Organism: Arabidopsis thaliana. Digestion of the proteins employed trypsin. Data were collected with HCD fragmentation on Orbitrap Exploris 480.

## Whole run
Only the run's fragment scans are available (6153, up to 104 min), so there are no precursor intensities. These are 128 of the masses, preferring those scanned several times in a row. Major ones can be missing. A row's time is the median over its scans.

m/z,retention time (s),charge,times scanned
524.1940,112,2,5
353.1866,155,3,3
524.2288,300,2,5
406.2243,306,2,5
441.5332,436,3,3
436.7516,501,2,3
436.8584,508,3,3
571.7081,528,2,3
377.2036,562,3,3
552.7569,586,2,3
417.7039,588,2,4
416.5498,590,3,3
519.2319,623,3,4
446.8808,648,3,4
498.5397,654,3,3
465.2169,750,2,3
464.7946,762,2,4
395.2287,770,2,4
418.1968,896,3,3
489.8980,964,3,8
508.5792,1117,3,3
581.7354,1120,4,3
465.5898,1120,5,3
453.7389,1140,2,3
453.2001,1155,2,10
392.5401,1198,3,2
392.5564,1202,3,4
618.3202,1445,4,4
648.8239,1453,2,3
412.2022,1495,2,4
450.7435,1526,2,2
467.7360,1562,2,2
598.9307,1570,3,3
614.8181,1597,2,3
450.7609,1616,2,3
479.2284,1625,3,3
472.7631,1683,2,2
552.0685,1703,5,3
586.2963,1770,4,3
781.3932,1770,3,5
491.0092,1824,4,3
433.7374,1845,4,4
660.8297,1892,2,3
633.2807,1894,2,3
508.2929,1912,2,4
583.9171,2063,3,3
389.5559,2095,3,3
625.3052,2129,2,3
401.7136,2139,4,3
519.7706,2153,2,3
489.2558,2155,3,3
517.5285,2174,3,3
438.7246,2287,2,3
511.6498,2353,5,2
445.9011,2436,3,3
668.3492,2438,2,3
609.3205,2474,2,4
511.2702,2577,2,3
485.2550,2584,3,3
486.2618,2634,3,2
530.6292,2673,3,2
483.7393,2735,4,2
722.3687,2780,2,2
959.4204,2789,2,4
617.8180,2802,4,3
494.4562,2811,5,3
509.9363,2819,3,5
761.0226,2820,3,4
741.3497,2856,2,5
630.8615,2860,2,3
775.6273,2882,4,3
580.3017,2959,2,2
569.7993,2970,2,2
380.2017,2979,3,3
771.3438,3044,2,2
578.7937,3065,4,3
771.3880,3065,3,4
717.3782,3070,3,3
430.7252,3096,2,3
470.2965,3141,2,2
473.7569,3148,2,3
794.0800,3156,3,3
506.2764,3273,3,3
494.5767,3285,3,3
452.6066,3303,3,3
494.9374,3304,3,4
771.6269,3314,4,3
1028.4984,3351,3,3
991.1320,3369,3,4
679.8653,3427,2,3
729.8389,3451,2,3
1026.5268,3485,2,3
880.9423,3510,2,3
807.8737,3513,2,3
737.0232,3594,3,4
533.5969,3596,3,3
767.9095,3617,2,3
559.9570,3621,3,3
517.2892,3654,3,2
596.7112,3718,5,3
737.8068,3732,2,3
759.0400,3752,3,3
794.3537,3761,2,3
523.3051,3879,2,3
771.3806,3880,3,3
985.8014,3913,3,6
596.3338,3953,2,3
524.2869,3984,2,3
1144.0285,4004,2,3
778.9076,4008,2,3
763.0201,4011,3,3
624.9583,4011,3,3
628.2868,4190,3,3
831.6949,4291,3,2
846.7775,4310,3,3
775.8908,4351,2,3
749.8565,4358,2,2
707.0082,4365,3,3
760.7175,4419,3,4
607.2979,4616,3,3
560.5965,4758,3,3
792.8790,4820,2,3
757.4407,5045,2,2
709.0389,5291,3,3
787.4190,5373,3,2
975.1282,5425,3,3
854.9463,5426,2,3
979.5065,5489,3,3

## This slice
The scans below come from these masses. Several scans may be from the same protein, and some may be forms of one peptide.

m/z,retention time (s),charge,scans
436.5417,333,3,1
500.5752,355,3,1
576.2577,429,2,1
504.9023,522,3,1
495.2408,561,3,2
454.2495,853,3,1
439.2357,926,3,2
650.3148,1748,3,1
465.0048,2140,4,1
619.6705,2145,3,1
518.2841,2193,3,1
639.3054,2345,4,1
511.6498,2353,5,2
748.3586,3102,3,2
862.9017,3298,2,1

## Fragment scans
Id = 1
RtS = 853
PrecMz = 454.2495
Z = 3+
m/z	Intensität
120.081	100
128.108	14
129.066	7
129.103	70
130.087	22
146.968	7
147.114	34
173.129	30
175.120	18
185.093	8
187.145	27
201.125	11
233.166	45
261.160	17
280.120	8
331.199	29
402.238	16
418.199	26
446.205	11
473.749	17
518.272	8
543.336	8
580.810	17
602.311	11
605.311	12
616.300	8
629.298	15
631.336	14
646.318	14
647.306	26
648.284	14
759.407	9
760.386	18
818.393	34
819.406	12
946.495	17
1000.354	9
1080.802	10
Identified fragments: 129.103 (y1-H2O), 130.087 (y1-NH3), 147.114 (y1), 173.129 (a2), 201.125 (b2), 331.199 (y3), 402.238 (y4), 473.749 (y9(2+)), 580.810 (y11(2+)), 602.311 (y6), 631.336 (y12(2+)), 818.393 (y8), 946.495 (y9)
Sequences that fit:
  VTTIKSEAEAPSK: very high, 99%
Protein: Protein TIME FOR COFFEE (TIC, Q94KE2)

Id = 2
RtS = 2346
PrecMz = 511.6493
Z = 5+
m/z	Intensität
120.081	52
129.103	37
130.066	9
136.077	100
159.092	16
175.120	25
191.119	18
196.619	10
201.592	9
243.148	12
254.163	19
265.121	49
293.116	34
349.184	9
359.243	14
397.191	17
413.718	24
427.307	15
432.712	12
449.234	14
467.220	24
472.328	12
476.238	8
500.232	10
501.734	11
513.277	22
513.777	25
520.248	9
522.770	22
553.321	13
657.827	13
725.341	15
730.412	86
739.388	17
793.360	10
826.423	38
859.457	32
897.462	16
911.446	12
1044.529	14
Identified fragments: 120.081 (Imm-F), 159.092 (Imm-W), 175.120 (y1), 254.163 (b2), 397.191 (b6(2+)), 413.718 (y7(2+)), 432.712 (b7(2+)), 449.234 (y8(2+)), 467.220 (b8-H2O(2+)), 522.770 (y9(2+)), 553.321 (y4), 657.827 (y13(2+)), 739.388 (y6), 826.423 (y7), 897.462 (y8), 1044.529 (y9)
Sequences that fit:
  RPHESWASSTTGGGVFASGEQIHR: high, 90%
Protein: Protein TIME FOR COFFEE (TIC, Q94KE2)

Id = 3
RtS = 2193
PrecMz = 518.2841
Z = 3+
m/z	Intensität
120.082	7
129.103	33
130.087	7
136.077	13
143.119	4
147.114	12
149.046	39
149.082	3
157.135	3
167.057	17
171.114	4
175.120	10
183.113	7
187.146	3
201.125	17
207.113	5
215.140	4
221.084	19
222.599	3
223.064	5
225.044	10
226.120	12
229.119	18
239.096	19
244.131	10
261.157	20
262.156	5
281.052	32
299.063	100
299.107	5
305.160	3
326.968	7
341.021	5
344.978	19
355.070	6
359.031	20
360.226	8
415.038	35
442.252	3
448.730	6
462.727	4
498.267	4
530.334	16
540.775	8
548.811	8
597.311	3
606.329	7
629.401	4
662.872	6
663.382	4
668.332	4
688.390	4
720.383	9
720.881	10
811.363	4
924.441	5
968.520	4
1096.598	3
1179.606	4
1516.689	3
Identified fragments: 129.103 (y1-H2O), 130.087 (y1-NH3), 147.114 (y1), 201.125 (a2), 229.119 (b2), 244.131 (y2-NH3), 261.157 (y2), 360.226 (y3), 462.727 (b8(2+)), 530.334 (y5), 540.775 (b10(2+)), 548.811 (y10(2+)), 597.311 (b11(2+)), 606.329 (y11(2+)), 629.401 (y6), 662.872 (y12(2+)), 720.383 (y13(2+)), 720.881 (y13(2+) iso1), 924.441 (b8), 968.520 (y9)
Sequences that fit:
  LDLDKSDHVGLVNK: very high, 99%
Protein: Protein TIME FOR COFFEE (TIC, Q94KE2)

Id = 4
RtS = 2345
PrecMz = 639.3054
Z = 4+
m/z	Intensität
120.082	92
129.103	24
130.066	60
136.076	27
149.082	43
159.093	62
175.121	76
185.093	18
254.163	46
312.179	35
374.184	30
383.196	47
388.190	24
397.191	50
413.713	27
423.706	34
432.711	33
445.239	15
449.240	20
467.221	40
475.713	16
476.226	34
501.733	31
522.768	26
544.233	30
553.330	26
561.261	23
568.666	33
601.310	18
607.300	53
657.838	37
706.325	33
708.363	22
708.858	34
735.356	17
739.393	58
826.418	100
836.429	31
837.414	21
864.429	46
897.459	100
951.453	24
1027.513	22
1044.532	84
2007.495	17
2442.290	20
The same neutral mass as scan 2, in a different charge state and at about the same time. Recurring here: scan 2's y6, y7, y7(2+), y8, y8(2+), y9, y9(2+) and y13(2+).
Identified fragments: 120.082 (Imm-F), 159.093 (Imm-W), 175.121 (y1), 254.163 (b2), 312.179 (y2), 388.190 (b6-H2O(2+)), 397.191 (b6(2+)), 413.713 (y7(2+)), 423.706 (b7-H2O(2+)), 432.711 (b7(2+)), 449.240 (y8(2+)), 467.221 (b8-H2O(2+)), 476.226 (b8(2+)), 522.768 (y9(2+)), 553.330 (y4), 561.261 (b10-H2O(2+)), 607.300 (b5), 657.838 (y13(2+)), 706.325 (b14(2+)), 708.363 (y14(2+)), 739.393 (y6), 826.418 (y7), 837.414 (y17-NH3(2+)), 864.429 (b7), 897.459 (y8), 951.453 (b8), 1027.513 (y9-NH3), 1044.532 (y9)
Sequences that fit:
  RPHESWASSTTGGGVFASGEQIHR: high, 90%
Protein: Protein TIME FOR COFFEE (TIC, Q94KE2)

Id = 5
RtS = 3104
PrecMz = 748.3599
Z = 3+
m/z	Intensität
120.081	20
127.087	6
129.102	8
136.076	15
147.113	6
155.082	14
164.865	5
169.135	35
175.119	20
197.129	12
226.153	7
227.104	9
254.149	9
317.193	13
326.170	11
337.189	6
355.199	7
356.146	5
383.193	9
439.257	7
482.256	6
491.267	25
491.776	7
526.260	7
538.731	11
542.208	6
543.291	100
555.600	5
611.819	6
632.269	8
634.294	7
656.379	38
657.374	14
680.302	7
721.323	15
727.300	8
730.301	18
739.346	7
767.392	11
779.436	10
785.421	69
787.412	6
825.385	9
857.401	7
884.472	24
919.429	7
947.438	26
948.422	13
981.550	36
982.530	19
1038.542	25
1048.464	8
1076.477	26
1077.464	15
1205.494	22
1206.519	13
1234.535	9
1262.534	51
Identified fragments: 120.081 (Imm-F), 127.087 (int(GP-CO)), 155.082 (int(GP)), 169.135 (int(PV-CO)), 175.119 (y1), 197.129 (int(PV)), 227.104 (int(PE)), 254.149 (int(GPV)), 317.193 (y3), 326.170 (int(PVE)), 356.146 (int(PEE)), 383.193 (int(EGPV)), 439.257 (int(PVEL)), 491.267 (y9(2+)), 526.260 (y5-NH3), 538.731 (b10(2+)), 542.208 (int(PEEEG)), 543.291 (y5), 634.294 (b6), 656.379 (y6), 680.302 (b13(2+)), 721.323 (b7), 767.392 (y7-H2O), 785.421 (y7), 884.472 (y8), 919.429 (a9), 947.438 (b9), 981.550 (y9), 1038.542 (y10), 1048.464 (a10), 1076.477 (b10), 1205.494 (b11), 1234.535 (a12), 1262.534 (b12)
Sequences that fit:
  AGSFRDSPEEEGPVELPEAAR: very high, 99%
Protein: Protein TIME FOR COFFEE (TIC, Q94KE2)

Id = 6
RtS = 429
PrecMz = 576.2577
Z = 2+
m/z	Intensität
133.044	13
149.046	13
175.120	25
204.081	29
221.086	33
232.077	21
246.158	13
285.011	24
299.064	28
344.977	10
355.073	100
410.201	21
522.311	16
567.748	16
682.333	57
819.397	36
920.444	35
Identified fragments: 133.044 (a1), 175.120 (y1), 204.081 (a2), 232.077 (b2), 246.158 (y2), 410.201 (y6(2+)), 522.311 (y4), 567.748 (precursor-NH3(2+)), 682.333 (y5), 819.397 (y6), 920.444 (y7)
Sequences that fit:
  C(cam)ATHC(cam)YIAR: very high, 99%
Protein: Protein TIME FOR COFFEE (TIC, Q94KE2)

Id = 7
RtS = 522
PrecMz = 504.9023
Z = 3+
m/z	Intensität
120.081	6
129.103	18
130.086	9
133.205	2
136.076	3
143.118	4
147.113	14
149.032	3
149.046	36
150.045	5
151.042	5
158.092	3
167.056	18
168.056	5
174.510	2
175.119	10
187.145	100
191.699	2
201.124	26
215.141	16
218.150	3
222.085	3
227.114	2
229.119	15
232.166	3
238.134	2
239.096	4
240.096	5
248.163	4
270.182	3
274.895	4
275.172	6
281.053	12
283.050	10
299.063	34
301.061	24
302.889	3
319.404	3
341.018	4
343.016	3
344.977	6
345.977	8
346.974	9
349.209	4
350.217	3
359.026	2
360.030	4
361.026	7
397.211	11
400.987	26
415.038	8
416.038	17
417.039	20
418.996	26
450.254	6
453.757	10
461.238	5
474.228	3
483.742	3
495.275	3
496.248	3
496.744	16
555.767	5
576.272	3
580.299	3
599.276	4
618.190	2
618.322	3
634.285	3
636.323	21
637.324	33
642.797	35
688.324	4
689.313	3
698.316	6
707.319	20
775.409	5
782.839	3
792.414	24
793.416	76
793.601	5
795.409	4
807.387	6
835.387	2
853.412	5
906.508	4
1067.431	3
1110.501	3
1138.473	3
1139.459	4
Identified fragments: 120.081 (Imm-F), 129.103 (y1-H2O), 130.086 (y1-NH3), 147.113 (y1), 201.124 (a2), 218.150 (y2), 229.119 (b2), 275.172 (y3), 461.238 (y5), 483.742 (y9(2+)), 555.767 (y11(2+)), 576.272 (y6), 599.276 (y12(2+)), 634.285 (y13-NH3(2+)), 642.797 (y13(2+)), 698.316 (y14-H2O(2+)), 707.319 (y14(2+))
Sequences that fit:
  VESSSGFRSDGEGAK: very high, 99%
Protein: Protein TIME FOR COFFEE (TIC, Q94KE2)

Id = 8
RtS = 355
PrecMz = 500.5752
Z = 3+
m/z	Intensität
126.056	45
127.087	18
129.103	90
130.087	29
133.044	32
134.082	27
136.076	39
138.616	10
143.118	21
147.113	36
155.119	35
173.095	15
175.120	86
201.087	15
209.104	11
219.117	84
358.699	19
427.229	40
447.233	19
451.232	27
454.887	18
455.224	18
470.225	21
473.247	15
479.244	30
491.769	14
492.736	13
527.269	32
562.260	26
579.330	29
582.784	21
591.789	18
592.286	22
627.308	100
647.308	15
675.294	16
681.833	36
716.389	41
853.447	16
Identified fragments: 173.095 (int(AE-CO)), 175.120 (y1), 201.087 (int(AE)), 219.117 (a2), 358.699 (y5(2+)), 427.229 (y6(2+)), 451.232 (y3), 479.244 (precursor-CH4SO(3+)), 527.269 (y8(2+)), 579.330 (y4), 582.784 (y9-H2O(2+)), 591.789 (y9(2+)), 592.286 (y9(2+) iso1), 627.308 (y10(2+)), 716.389 (y5), 853.447 (y6)
Sequences that fit:
  M(ox)VAEAEHHKFER: very high, 99%
Protein: Protein TIME FOR COFFEE (TIC, Q94KE2)

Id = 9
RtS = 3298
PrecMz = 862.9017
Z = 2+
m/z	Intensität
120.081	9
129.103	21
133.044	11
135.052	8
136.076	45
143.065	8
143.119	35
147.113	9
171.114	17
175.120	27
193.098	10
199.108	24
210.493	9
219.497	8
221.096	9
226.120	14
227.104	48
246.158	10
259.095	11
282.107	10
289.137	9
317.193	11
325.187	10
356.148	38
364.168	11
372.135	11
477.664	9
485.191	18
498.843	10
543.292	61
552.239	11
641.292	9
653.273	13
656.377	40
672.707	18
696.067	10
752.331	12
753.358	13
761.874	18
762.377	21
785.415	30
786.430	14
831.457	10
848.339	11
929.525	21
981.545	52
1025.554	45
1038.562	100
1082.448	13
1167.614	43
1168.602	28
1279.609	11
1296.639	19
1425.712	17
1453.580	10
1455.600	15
Compared with scan 5, the neutral mass is about 518.27 Da lighter. Recurring here: that scan's y1, y3, y5, y6, y7, y9 and y10.
Identified fragments: 175.120 (y1), 199.108 (int(PE-CO)), 227.104 (int(PE)), 246.158 (y2), 259.095 (int(EE)), 282.107 (b3-H2O), 317.193 (y3), 356.148 (int(PEE)), 485.191 (int(PEEE)), 543.292 (y5), 656.377 (y6), 753.358 (y14-NH3(2+)), 761.874 (y14(2+)), 762.377 (y14(2+) iso1), 785.415 (y7), 981.545 (y9), 1038.562 (y10), 1167.614 (y11), 1279.609 (y12-NH3), 1296.639 (y12), 1425.712 (y13)
Sequences that fit:
  DSPEEEGPVELPEAAR: very high, 99%
Protein: Protein TIME FOR COFFEE (TIC, Q94KE2)

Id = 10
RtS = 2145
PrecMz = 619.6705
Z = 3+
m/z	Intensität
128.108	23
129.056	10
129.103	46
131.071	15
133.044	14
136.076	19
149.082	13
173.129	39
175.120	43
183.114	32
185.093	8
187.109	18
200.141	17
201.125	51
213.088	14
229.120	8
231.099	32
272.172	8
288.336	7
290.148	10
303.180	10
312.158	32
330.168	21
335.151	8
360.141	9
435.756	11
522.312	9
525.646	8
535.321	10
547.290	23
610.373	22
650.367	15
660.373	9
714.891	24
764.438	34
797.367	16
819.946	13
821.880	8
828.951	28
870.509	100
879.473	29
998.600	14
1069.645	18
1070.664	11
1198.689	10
Identified fragments: 173.129 (a2), 175.120 (y1), 183.114 (b2-H2O), 200.141 (int(AK)), 201.125 (b2), 213.088 (int(TE-H2O)), 229.120 (int(EV)), 231.099 (int(TE)), 290.148 (y2), 312.158 (b3-H2O), 330.168 (b3), 360.141 (int(ETE)), 435.756 (y7(2+)), 535.321 (y9(2+)), 547.290 (y4), 650.367 (y11(2+)), 660.373 (y5), 714.891 (y12(2+)), 764.438 (y13(2+)), 819.946 (y14-H2O(2+)), 828.951 (y14(2+)), 870.509 (y7), 879.473 (y15(2+)), 998.600 (y8), 1069.645 (y9), 1198.689 (y10)
Sequences that fit:
  VTEVETEAKPLLKEDR: very high, 99%
Protein: Protein TIME FOR COFFEE (TIC, Q94KE2)

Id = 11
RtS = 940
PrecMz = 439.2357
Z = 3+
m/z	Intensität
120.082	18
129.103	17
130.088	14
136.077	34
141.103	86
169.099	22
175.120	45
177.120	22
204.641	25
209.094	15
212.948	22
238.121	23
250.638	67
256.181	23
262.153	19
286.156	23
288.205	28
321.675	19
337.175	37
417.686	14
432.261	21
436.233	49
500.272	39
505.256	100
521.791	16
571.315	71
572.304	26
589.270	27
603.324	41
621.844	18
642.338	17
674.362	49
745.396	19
Identified fragments: 175.120 (y1), 177.120 (b3(2+)), 250.638 (b4(2+)), 256.181 (b2), 262.153 (y2), 286.156 (b5(2+)), 321.675 (b6(2+)), 432.261 (y4), 500.272 (b4), 603.324 (y6), 642.338 (b6), 674.362 (y7), 745.396 (y8)
Sequences that fit:
  RVPM(ox)AAAGNGLSR: very high, 99%
Protein: Protein TIME FOR COFFEE (TIC, Q94KE2)

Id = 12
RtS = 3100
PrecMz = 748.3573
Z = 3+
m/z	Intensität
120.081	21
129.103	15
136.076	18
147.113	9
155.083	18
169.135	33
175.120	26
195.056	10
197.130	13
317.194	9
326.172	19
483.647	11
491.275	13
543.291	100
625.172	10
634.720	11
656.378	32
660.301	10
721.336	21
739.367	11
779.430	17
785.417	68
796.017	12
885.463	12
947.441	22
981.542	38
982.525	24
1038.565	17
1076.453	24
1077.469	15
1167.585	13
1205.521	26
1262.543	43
The same precursor as scan 5 and at about the same time. The peaks in common include scan 5's y1, y3, y5, y6, y7, y9, y9(2+) and y10.
Identified fragments: 120.081 (Imm-F), 155.083 (int(GP)), 169.135 (int(PV-CO)), 175.120 (y1), 197.130 (int(PV)), 317.194 (y3), 326.172 (int(PVE)), 491.275 (y9(2+)), 543.291 (y5), 656.378 (y6), 721.336 (b7), 785.417 (y7), 947.441 (b9), 981.542 (y9), 1038.565 (y10), 1205.521 (b11), 1262.543 (b12)
Sequences that fit:
  AGSFRDSPEEEGPVELPEAAR: high, 90%
Protein: Protein TIME FOR COFFEE (TIC, Q94KE2)

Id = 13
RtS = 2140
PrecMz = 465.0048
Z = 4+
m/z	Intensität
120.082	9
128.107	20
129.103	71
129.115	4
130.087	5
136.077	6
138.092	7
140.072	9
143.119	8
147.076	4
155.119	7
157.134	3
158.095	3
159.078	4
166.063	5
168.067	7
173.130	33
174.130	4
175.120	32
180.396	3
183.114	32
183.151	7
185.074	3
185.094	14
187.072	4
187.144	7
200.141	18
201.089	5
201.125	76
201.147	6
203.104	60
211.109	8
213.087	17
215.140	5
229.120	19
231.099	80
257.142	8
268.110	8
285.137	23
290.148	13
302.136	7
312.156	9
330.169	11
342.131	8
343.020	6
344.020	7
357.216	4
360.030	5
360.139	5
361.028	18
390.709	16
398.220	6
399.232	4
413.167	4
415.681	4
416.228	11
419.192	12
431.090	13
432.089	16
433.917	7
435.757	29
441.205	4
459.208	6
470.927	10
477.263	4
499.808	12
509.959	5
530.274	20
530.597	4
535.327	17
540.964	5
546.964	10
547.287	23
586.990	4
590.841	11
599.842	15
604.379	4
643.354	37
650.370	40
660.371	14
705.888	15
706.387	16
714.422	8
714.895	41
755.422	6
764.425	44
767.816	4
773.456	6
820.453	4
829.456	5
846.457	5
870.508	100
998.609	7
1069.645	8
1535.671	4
The same neutral mass as scan 10, in a different charge state and at about the same time. Recurring here: scan 10's y7, y7(2+), y8, y9, y9(2+), y11(2+), y12(2+) and y13(2+).
Identified fragments: 129.115 (Imm-R), 158.095 (y1-NH3), 173.130 (a2), 175.120 (y1), 183.114 (b2-H2O), 200.141 (int(AK)), 201.089 (int(EA)), 201.125 (b2), 201.147 (int(AK) iso1), 203.104 (int(TE-CO)), 211.109 (int(EV-H2O)), 213.087 (int(TE-H2O)), 229.120 (int(EV)), 231.099 (int(TE)), 290.148 (y2), 302.136 (int(TEA)), 312.156 (b3-H2O), 330.169 (b3), 357.216 (y9(3+)), 419.192 (y3), 433.917 (y11(3+)), 435.757 (y7(2+)), 499.808 (y8(2+)), 509.959 (y13(3+)), 535.327 (y9(2+)), 547.287 (y4), 590.841 (y10-H2O(2+)), 599.842 (y10(2+)), 643.354 (y5-NH3), 650.370 (y11(2+)), 660.371 (y5), 705.888 (y12-H2O(2+)), 706.387 (y12-NH3(2+)), 714.895 (y12(2+)), 755.422 (y13-H2O(2+)), 764.425 (y13(2+)), 773.456 (y6), 870.508 (y7), 998.609 (y8), 1069.645 (y9)
Sequences that fit:
  VTEVETEAKPLLKEDR: very high, 99%
Protein: Protein TIME FOR COFFEE (TIC, Q94KE2)

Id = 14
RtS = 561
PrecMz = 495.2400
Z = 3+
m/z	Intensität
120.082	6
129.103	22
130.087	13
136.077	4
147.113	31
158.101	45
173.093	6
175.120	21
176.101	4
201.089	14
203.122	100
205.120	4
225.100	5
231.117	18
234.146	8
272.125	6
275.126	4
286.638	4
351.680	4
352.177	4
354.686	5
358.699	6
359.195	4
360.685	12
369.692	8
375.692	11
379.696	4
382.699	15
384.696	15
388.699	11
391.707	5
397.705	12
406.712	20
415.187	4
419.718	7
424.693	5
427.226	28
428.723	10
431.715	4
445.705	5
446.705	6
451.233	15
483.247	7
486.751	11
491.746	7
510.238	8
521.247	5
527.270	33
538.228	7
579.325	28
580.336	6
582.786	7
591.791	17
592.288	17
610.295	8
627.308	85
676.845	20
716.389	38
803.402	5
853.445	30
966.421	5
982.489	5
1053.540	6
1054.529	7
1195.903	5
Compared with scan 8, this peptide measures about 16.01 Da lighter. The peaks in common include scan 8's y4, y5, y5(2+), y6, y6(2+), y8(2+), y9(2+) and y10(2+).
Identified fragments: 120.082 (Imm-F), 173.093 (int(AE-CO)), 175.120 (y1), 201.089 (int(AE)), 203.122 (a2), 231.117 (b2), 272.125 (int(AEA)), 275.126 (int(HH)), 358.699 (y5(2+)), 427.226 (y6(2+)), 451.233 (y3), 491.746 (y7(2+)), 527.270 (y8(2+)), 579.325 (y4), 582.786 (y9-H2O(2+)), 591.791 (y9(2+)), 592.288 (y9(2+) iso1), 627.308 (y10(2+)), 676.845 (y11(2+)), 716.389 (y5), 853.445 (y6), 982.489 (y7), 1053.540 (y8)
Sequences that fit:
  MVAEAEHHKFER: very high, 99%
Protein: Protein TIME FOR COFFEE (TIC, Q94KE2)

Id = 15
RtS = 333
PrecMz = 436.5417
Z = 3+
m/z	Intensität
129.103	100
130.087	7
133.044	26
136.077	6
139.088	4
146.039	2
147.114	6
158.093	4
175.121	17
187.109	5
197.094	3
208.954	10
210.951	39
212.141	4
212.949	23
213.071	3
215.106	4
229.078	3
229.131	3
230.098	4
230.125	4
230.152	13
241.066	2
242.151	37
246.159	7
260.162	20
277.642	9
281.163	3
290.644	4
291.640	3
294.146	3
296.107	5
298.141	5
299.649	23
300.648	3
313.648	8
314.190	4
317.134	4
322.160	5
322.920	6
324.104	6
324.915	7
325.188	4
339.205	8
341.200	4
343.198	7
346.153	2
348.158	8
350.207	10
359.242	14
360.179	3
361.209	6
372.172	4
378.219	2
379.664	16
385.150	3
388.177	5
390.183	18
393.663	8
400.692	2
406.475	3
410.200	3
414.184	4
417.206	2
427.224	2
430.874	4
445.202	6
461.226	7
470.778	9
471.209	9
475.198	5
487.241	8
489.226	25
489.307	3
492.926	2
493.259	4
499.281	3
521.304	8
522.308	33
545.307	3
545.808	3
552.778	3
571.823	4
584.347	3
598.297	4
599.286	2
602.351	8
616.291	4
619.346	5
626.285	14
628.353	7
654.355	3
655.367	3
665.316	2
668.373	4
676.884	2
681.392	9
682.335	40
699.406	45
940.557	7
Relative to scan 6, the neutral mass is about 156.10 Da heavier. Recurring here: that scan's y1, y2, y4, y5 and y6(2+). Shifted by that mass: that scan's b2 to 388.177 (b3 here).
Identified fragments: 133.044 (Imm-C(cam)), 136.077 (Imm-Y), 158.093 (y1-NH3), 175.121 (y1), 229.131 (y2-NH3), 246.159 (y2), 313.648 (b5(2+)), 317.134 (b2), 359.242 (y3), 360.179 (a3), 385.150 (b6-NH3(2+)), 388.177 (b3), 393.663 (b6(2+)), 410.200 (y6(2+)), 430.874 (precursor-NH3(3+)), 471.209 (b4-H2O), 475.198 (b7(2+)), 487.241 (y8-H2O(2+)), 489.226 (b4), 522.308 (y4), 626.285 (b5), 665.316 (y5-NH3), 682.335 (y5)
Sequences that fit:
  RC(cam)ATHC(cam)YIAR: very high, 99%
Protein: Protein TIME FOR COFFEE (TIC, Q94KE2)

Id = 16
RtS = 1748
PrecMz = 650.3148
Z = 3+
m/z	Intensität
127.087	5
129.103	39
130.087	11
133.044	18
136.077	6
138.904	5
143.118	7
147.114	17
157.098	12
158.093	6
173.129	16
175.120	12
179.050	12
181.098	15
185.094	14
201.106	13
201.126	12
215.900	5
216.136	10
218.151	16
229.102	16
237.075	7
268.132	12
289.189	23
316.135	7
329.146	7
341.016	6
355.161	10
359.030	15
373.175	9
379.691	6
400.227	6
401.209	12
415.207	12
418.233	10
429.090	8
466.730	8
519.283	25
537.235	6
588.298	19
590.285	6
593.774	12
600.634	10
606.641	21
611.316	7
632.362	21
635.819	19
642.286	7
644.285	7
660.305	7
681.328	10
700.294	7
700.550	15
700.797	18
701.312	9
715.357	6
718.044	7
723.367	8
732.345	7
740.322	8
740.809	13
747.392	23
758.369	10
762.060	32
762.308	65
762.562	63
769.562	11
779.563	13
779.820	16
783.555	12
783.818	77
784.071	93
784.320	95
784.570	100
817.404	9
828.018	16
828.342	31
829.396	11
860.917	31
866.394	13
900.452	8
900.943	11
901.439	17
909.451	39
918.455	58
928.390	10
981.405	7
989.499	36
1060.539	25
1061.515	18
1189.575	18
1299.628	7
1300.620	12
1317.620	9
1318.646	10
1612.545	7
Identified fragments: 129.103 (y1-H2O), 130.087 (y1-NH3), 147.114 (y1), 201.106 (a2), 201.126 (y2-NH3), 218.151 (y2), 229.102 (b2), 289.189 (y3), 316.135 (b3), 329.146 (int(QEA)), 373.175 (int(PSTS)), 400.227 (y4-H2O), 401.209 (y4-NH3), 418.233 (y4), 519.283 (y5), 606.641 (y18(3+)), 632.362 (y6), 723.367 (y14(2+)), 747.392 (y7), 758.369 (y15-NH3(2+)), 817.404 (y16(2+)), 860.917 (y17(2+)), 866.394 (b17(2+)), 900.452 (y9-H2O), 900.943 (y18-NH3(2+)), 901.439 (y9-NH3), 909.451 (y18(2+)), 918.455 (y9), 989.499 (y10), 1060.539 (y11), 1189.575 (y12), 1299.628 (y13-H2O), 1300.620 (y13-NH3), 1317.620 (y13)
Sequences that fit:
  MPSTSKQEAAGNDLTEAAK: very high, 99%
Protein: Protein TIME FOR COFFEE (TIC, Q94KE2)

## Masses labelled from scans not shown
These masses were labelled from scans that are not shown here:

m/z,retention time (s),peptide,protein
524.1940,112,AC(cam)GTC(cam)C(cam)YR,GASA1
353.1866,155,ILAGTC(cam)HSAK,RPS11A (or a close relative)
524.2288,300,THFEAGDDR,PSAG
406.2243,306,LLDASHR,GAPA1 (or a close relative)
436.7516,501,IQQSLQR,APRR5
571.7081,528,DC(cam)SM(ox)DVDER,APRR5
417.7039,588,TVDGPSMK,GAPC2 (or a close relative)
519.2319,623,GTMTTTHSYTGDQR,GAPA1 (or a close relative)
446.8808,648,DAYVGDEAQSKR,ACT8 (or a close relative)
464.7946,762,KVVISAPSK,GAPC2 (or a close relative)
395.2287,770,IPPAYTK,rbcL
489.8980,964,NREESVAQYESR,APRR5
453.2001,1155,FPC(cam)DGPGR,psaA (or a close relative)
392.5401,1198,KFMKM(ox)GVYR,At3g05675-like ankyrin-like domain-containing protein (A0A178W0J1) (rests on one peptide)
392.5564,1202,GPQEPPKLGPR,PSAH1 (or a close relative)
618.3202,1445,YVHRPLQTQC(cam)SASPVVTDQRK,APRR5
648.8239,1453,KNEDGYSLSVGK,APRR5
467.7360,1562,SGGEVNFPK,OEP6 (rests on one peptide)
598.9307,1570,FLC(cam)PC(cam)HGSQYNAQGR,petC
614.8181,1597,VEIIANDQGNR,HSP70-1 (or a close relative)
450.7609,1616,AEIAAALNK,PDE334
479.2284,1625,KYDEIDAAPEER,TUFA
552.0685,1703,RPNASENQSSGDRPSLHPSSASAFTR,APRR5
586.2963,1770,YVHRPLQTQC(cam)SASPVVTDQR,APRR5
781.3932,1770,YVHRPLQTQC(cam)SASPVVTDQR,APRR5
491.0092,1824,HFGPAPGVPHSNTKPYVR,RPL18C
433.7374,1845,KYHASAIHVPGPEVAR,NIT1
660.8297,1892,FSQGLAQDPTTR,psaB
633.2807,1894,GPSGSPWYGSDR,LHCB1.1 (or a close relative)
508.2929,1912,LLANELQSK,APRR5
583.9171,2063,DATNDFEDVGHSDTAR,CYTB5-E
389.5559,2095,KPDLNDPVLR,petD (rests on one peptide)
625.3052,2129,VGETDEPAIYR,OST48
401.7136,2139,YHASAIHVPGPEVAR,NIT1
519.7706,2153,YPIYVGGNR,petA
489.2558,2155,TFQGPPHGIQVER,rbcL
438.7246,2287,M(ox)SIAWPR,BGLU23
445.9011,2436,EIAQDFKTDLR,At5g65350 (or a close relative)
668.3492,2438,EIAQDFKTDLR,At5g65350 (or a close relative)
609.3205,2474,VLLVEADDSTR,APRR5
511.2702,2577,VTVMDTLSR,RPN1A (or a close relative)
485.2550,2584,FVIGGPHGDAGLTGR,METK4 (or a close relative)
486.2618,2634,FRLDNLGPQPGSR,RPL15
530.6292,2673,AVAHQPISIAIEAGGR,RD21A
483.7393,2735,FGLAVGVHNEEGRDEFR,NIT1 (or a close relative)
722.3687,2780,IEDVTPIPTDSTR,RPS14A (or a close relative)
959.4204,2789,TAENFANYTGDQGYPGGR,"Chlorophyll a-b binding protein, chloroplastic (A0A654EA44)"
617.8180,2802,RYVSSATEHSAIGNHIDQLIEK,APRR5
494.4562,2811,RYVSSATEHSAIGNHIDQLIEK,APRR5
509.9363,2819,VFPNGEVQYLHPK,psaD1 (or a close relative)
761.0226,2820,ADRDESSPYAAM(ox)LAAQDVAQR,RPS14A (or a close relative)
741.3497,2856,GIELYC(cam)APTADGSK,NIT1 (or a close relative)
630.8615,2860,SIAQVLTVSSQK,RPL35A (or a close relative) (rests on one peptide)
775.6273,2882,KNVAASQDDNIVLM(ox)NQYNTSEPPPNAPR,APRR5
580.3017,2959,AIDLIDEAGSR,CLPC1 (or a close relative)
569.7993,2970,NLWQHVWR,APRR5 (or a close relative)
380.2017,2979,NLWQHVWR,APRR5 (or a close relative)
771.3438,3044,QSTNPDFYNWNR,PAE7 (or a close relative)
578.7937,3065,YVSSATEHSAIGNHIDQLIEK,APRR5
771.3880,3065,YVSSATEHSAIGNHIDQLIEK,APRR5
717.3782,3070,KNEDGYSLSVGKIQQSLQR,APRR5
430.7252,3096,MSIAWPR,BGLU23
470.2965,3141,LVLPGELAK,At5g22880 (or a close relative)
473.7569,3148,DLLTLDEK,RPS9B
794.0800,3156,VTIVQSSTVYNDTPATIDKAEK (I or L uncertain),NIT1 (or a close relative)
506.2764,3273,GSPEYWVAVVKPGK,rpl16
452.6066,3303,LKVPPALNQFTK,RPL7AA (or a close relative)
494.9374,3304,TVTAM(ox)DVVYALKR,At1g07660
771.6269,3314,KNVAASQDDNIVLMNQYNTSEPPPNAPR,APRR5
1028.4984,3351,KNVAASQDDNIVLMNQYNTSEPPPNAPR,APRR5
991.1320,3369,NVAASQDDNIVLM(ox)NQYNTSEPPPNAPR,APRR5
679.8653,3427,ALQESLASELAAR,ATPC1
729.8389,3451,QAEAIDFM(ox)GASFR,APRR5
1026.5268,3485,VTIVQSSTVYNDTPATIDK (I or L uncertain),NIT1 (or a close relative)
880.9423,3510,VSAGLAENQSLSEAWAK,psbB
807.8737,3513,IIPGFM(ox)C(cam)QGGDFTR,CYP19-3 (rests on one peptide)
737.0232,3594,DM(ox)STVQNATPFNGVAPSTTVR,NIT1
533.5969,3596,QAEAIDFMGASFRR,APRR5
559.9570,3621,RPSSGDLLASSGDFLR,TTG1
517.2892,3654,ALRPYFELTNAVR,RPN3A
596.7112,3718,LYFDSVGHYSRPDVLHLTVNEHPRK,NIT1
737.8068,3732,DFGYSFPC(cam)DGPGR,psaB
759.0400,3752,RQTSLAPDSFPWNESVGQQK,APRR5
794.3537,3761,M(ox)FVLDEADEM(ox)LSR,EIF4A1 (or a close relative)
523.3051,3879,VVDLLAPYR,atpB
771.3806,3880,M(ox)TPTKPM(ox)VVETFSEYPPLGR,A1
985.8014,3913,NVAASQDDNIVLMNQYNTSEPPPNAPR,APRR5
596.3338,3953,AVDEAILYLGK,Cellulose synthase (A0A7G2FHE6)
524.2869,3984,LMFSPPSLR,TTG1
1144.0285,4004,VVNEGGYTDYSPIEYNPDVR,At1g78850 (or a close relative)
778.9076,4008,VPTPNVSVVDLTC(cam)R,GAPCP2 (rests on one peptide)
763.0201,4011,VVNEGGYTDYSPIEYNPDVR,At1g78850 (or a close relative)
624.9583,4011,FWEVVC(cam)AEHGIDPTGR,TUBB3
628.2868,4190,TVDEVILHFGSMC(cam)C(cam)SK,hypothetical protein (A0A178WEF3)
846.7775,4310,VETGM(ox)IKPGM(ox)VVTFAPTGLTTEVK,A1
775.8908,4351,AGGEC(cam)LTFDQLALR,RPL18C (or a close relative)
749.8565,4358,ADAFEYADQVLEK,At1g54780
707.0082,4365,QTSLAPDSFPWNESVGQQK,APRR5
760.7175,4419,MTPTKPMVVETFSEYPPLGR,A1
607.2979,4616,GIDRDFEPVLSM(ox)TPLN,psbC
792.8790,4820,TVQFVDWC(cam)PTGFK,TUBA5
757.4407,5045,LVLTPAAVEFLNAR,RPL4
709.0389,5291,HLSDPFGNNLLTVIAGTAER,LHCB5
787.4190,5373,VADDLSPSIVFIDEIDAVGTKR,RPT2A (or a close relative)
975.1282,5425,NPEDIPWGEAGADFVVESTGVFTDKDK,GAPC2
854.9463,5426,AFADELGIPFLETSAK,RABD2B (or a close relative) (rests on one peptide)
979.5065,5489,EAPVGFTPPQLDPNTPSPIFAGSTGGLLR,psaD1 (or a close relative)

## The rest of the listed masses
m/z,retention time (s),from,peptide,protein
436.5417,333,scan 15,RC(cam)ATHC(cam)YIAR,TIC
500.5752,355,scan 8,M(ox)VAEAEHHKFER,TIC
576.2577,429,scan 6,C(cam)ATHC(cam)YIAR,TIC
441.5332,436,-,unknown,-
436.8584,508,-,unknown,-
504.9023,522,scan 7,VESSSGFRSDGEGAK,TIC
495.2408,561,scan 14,MVAEAEHHKFER,TIC
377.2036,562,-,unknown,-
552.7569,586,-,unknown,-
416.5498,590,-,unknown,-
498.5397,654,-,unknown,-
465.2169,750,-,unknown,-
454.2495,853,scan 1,VTTIKSEAEAPSK,TIC
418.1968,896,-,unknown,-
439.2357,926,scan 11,RVPM(ox)AAAGNGLSR,TIC
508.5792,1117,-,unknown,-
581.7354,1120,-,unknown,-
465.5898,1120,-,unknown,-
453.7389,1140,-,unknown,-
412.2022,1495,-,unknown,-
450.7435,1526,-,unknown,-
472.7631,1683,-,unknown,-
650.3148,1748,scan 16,MPSTSKQEAAGNDLTEAAK,TIC
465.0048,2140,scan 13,VTEVETEAKPLLKEDR,TIC
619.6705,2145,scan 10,VTEVETEAKPLLKEDR,TIC
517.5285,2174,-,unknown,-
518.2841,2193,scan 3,LDLDKSDHVGLVNK,TIC
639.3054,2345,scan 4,RPHESWASSTTGGGVFASGEQIHR,TIC
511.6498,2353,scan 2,RPHESWASSTTGGGVFASGEQIHR,TIC
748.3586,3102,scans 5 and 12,AGSFRDSPEEEGPVELPEAAR,TIC
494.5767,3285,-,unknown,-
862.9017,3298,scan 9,DSPEEEGPVELPEAAR,TIC
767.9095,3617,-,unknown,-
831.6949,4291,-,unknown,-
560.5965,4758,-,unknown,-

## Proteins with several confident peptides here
- Scans 1, 2, 3, 4, 5, 6, 7, 8, 9, 10, 11, 12, 13, 14, 15 and 16: 12 peptides of Protein TIME FOR COFFEE (TIC, Q94KE2). These scans cover residues 9-21, 26-46, 218-241, 322-340, 398-410, 465-479, 520-535, 551-562, 568-581 and 658-667 of its 1550 residues.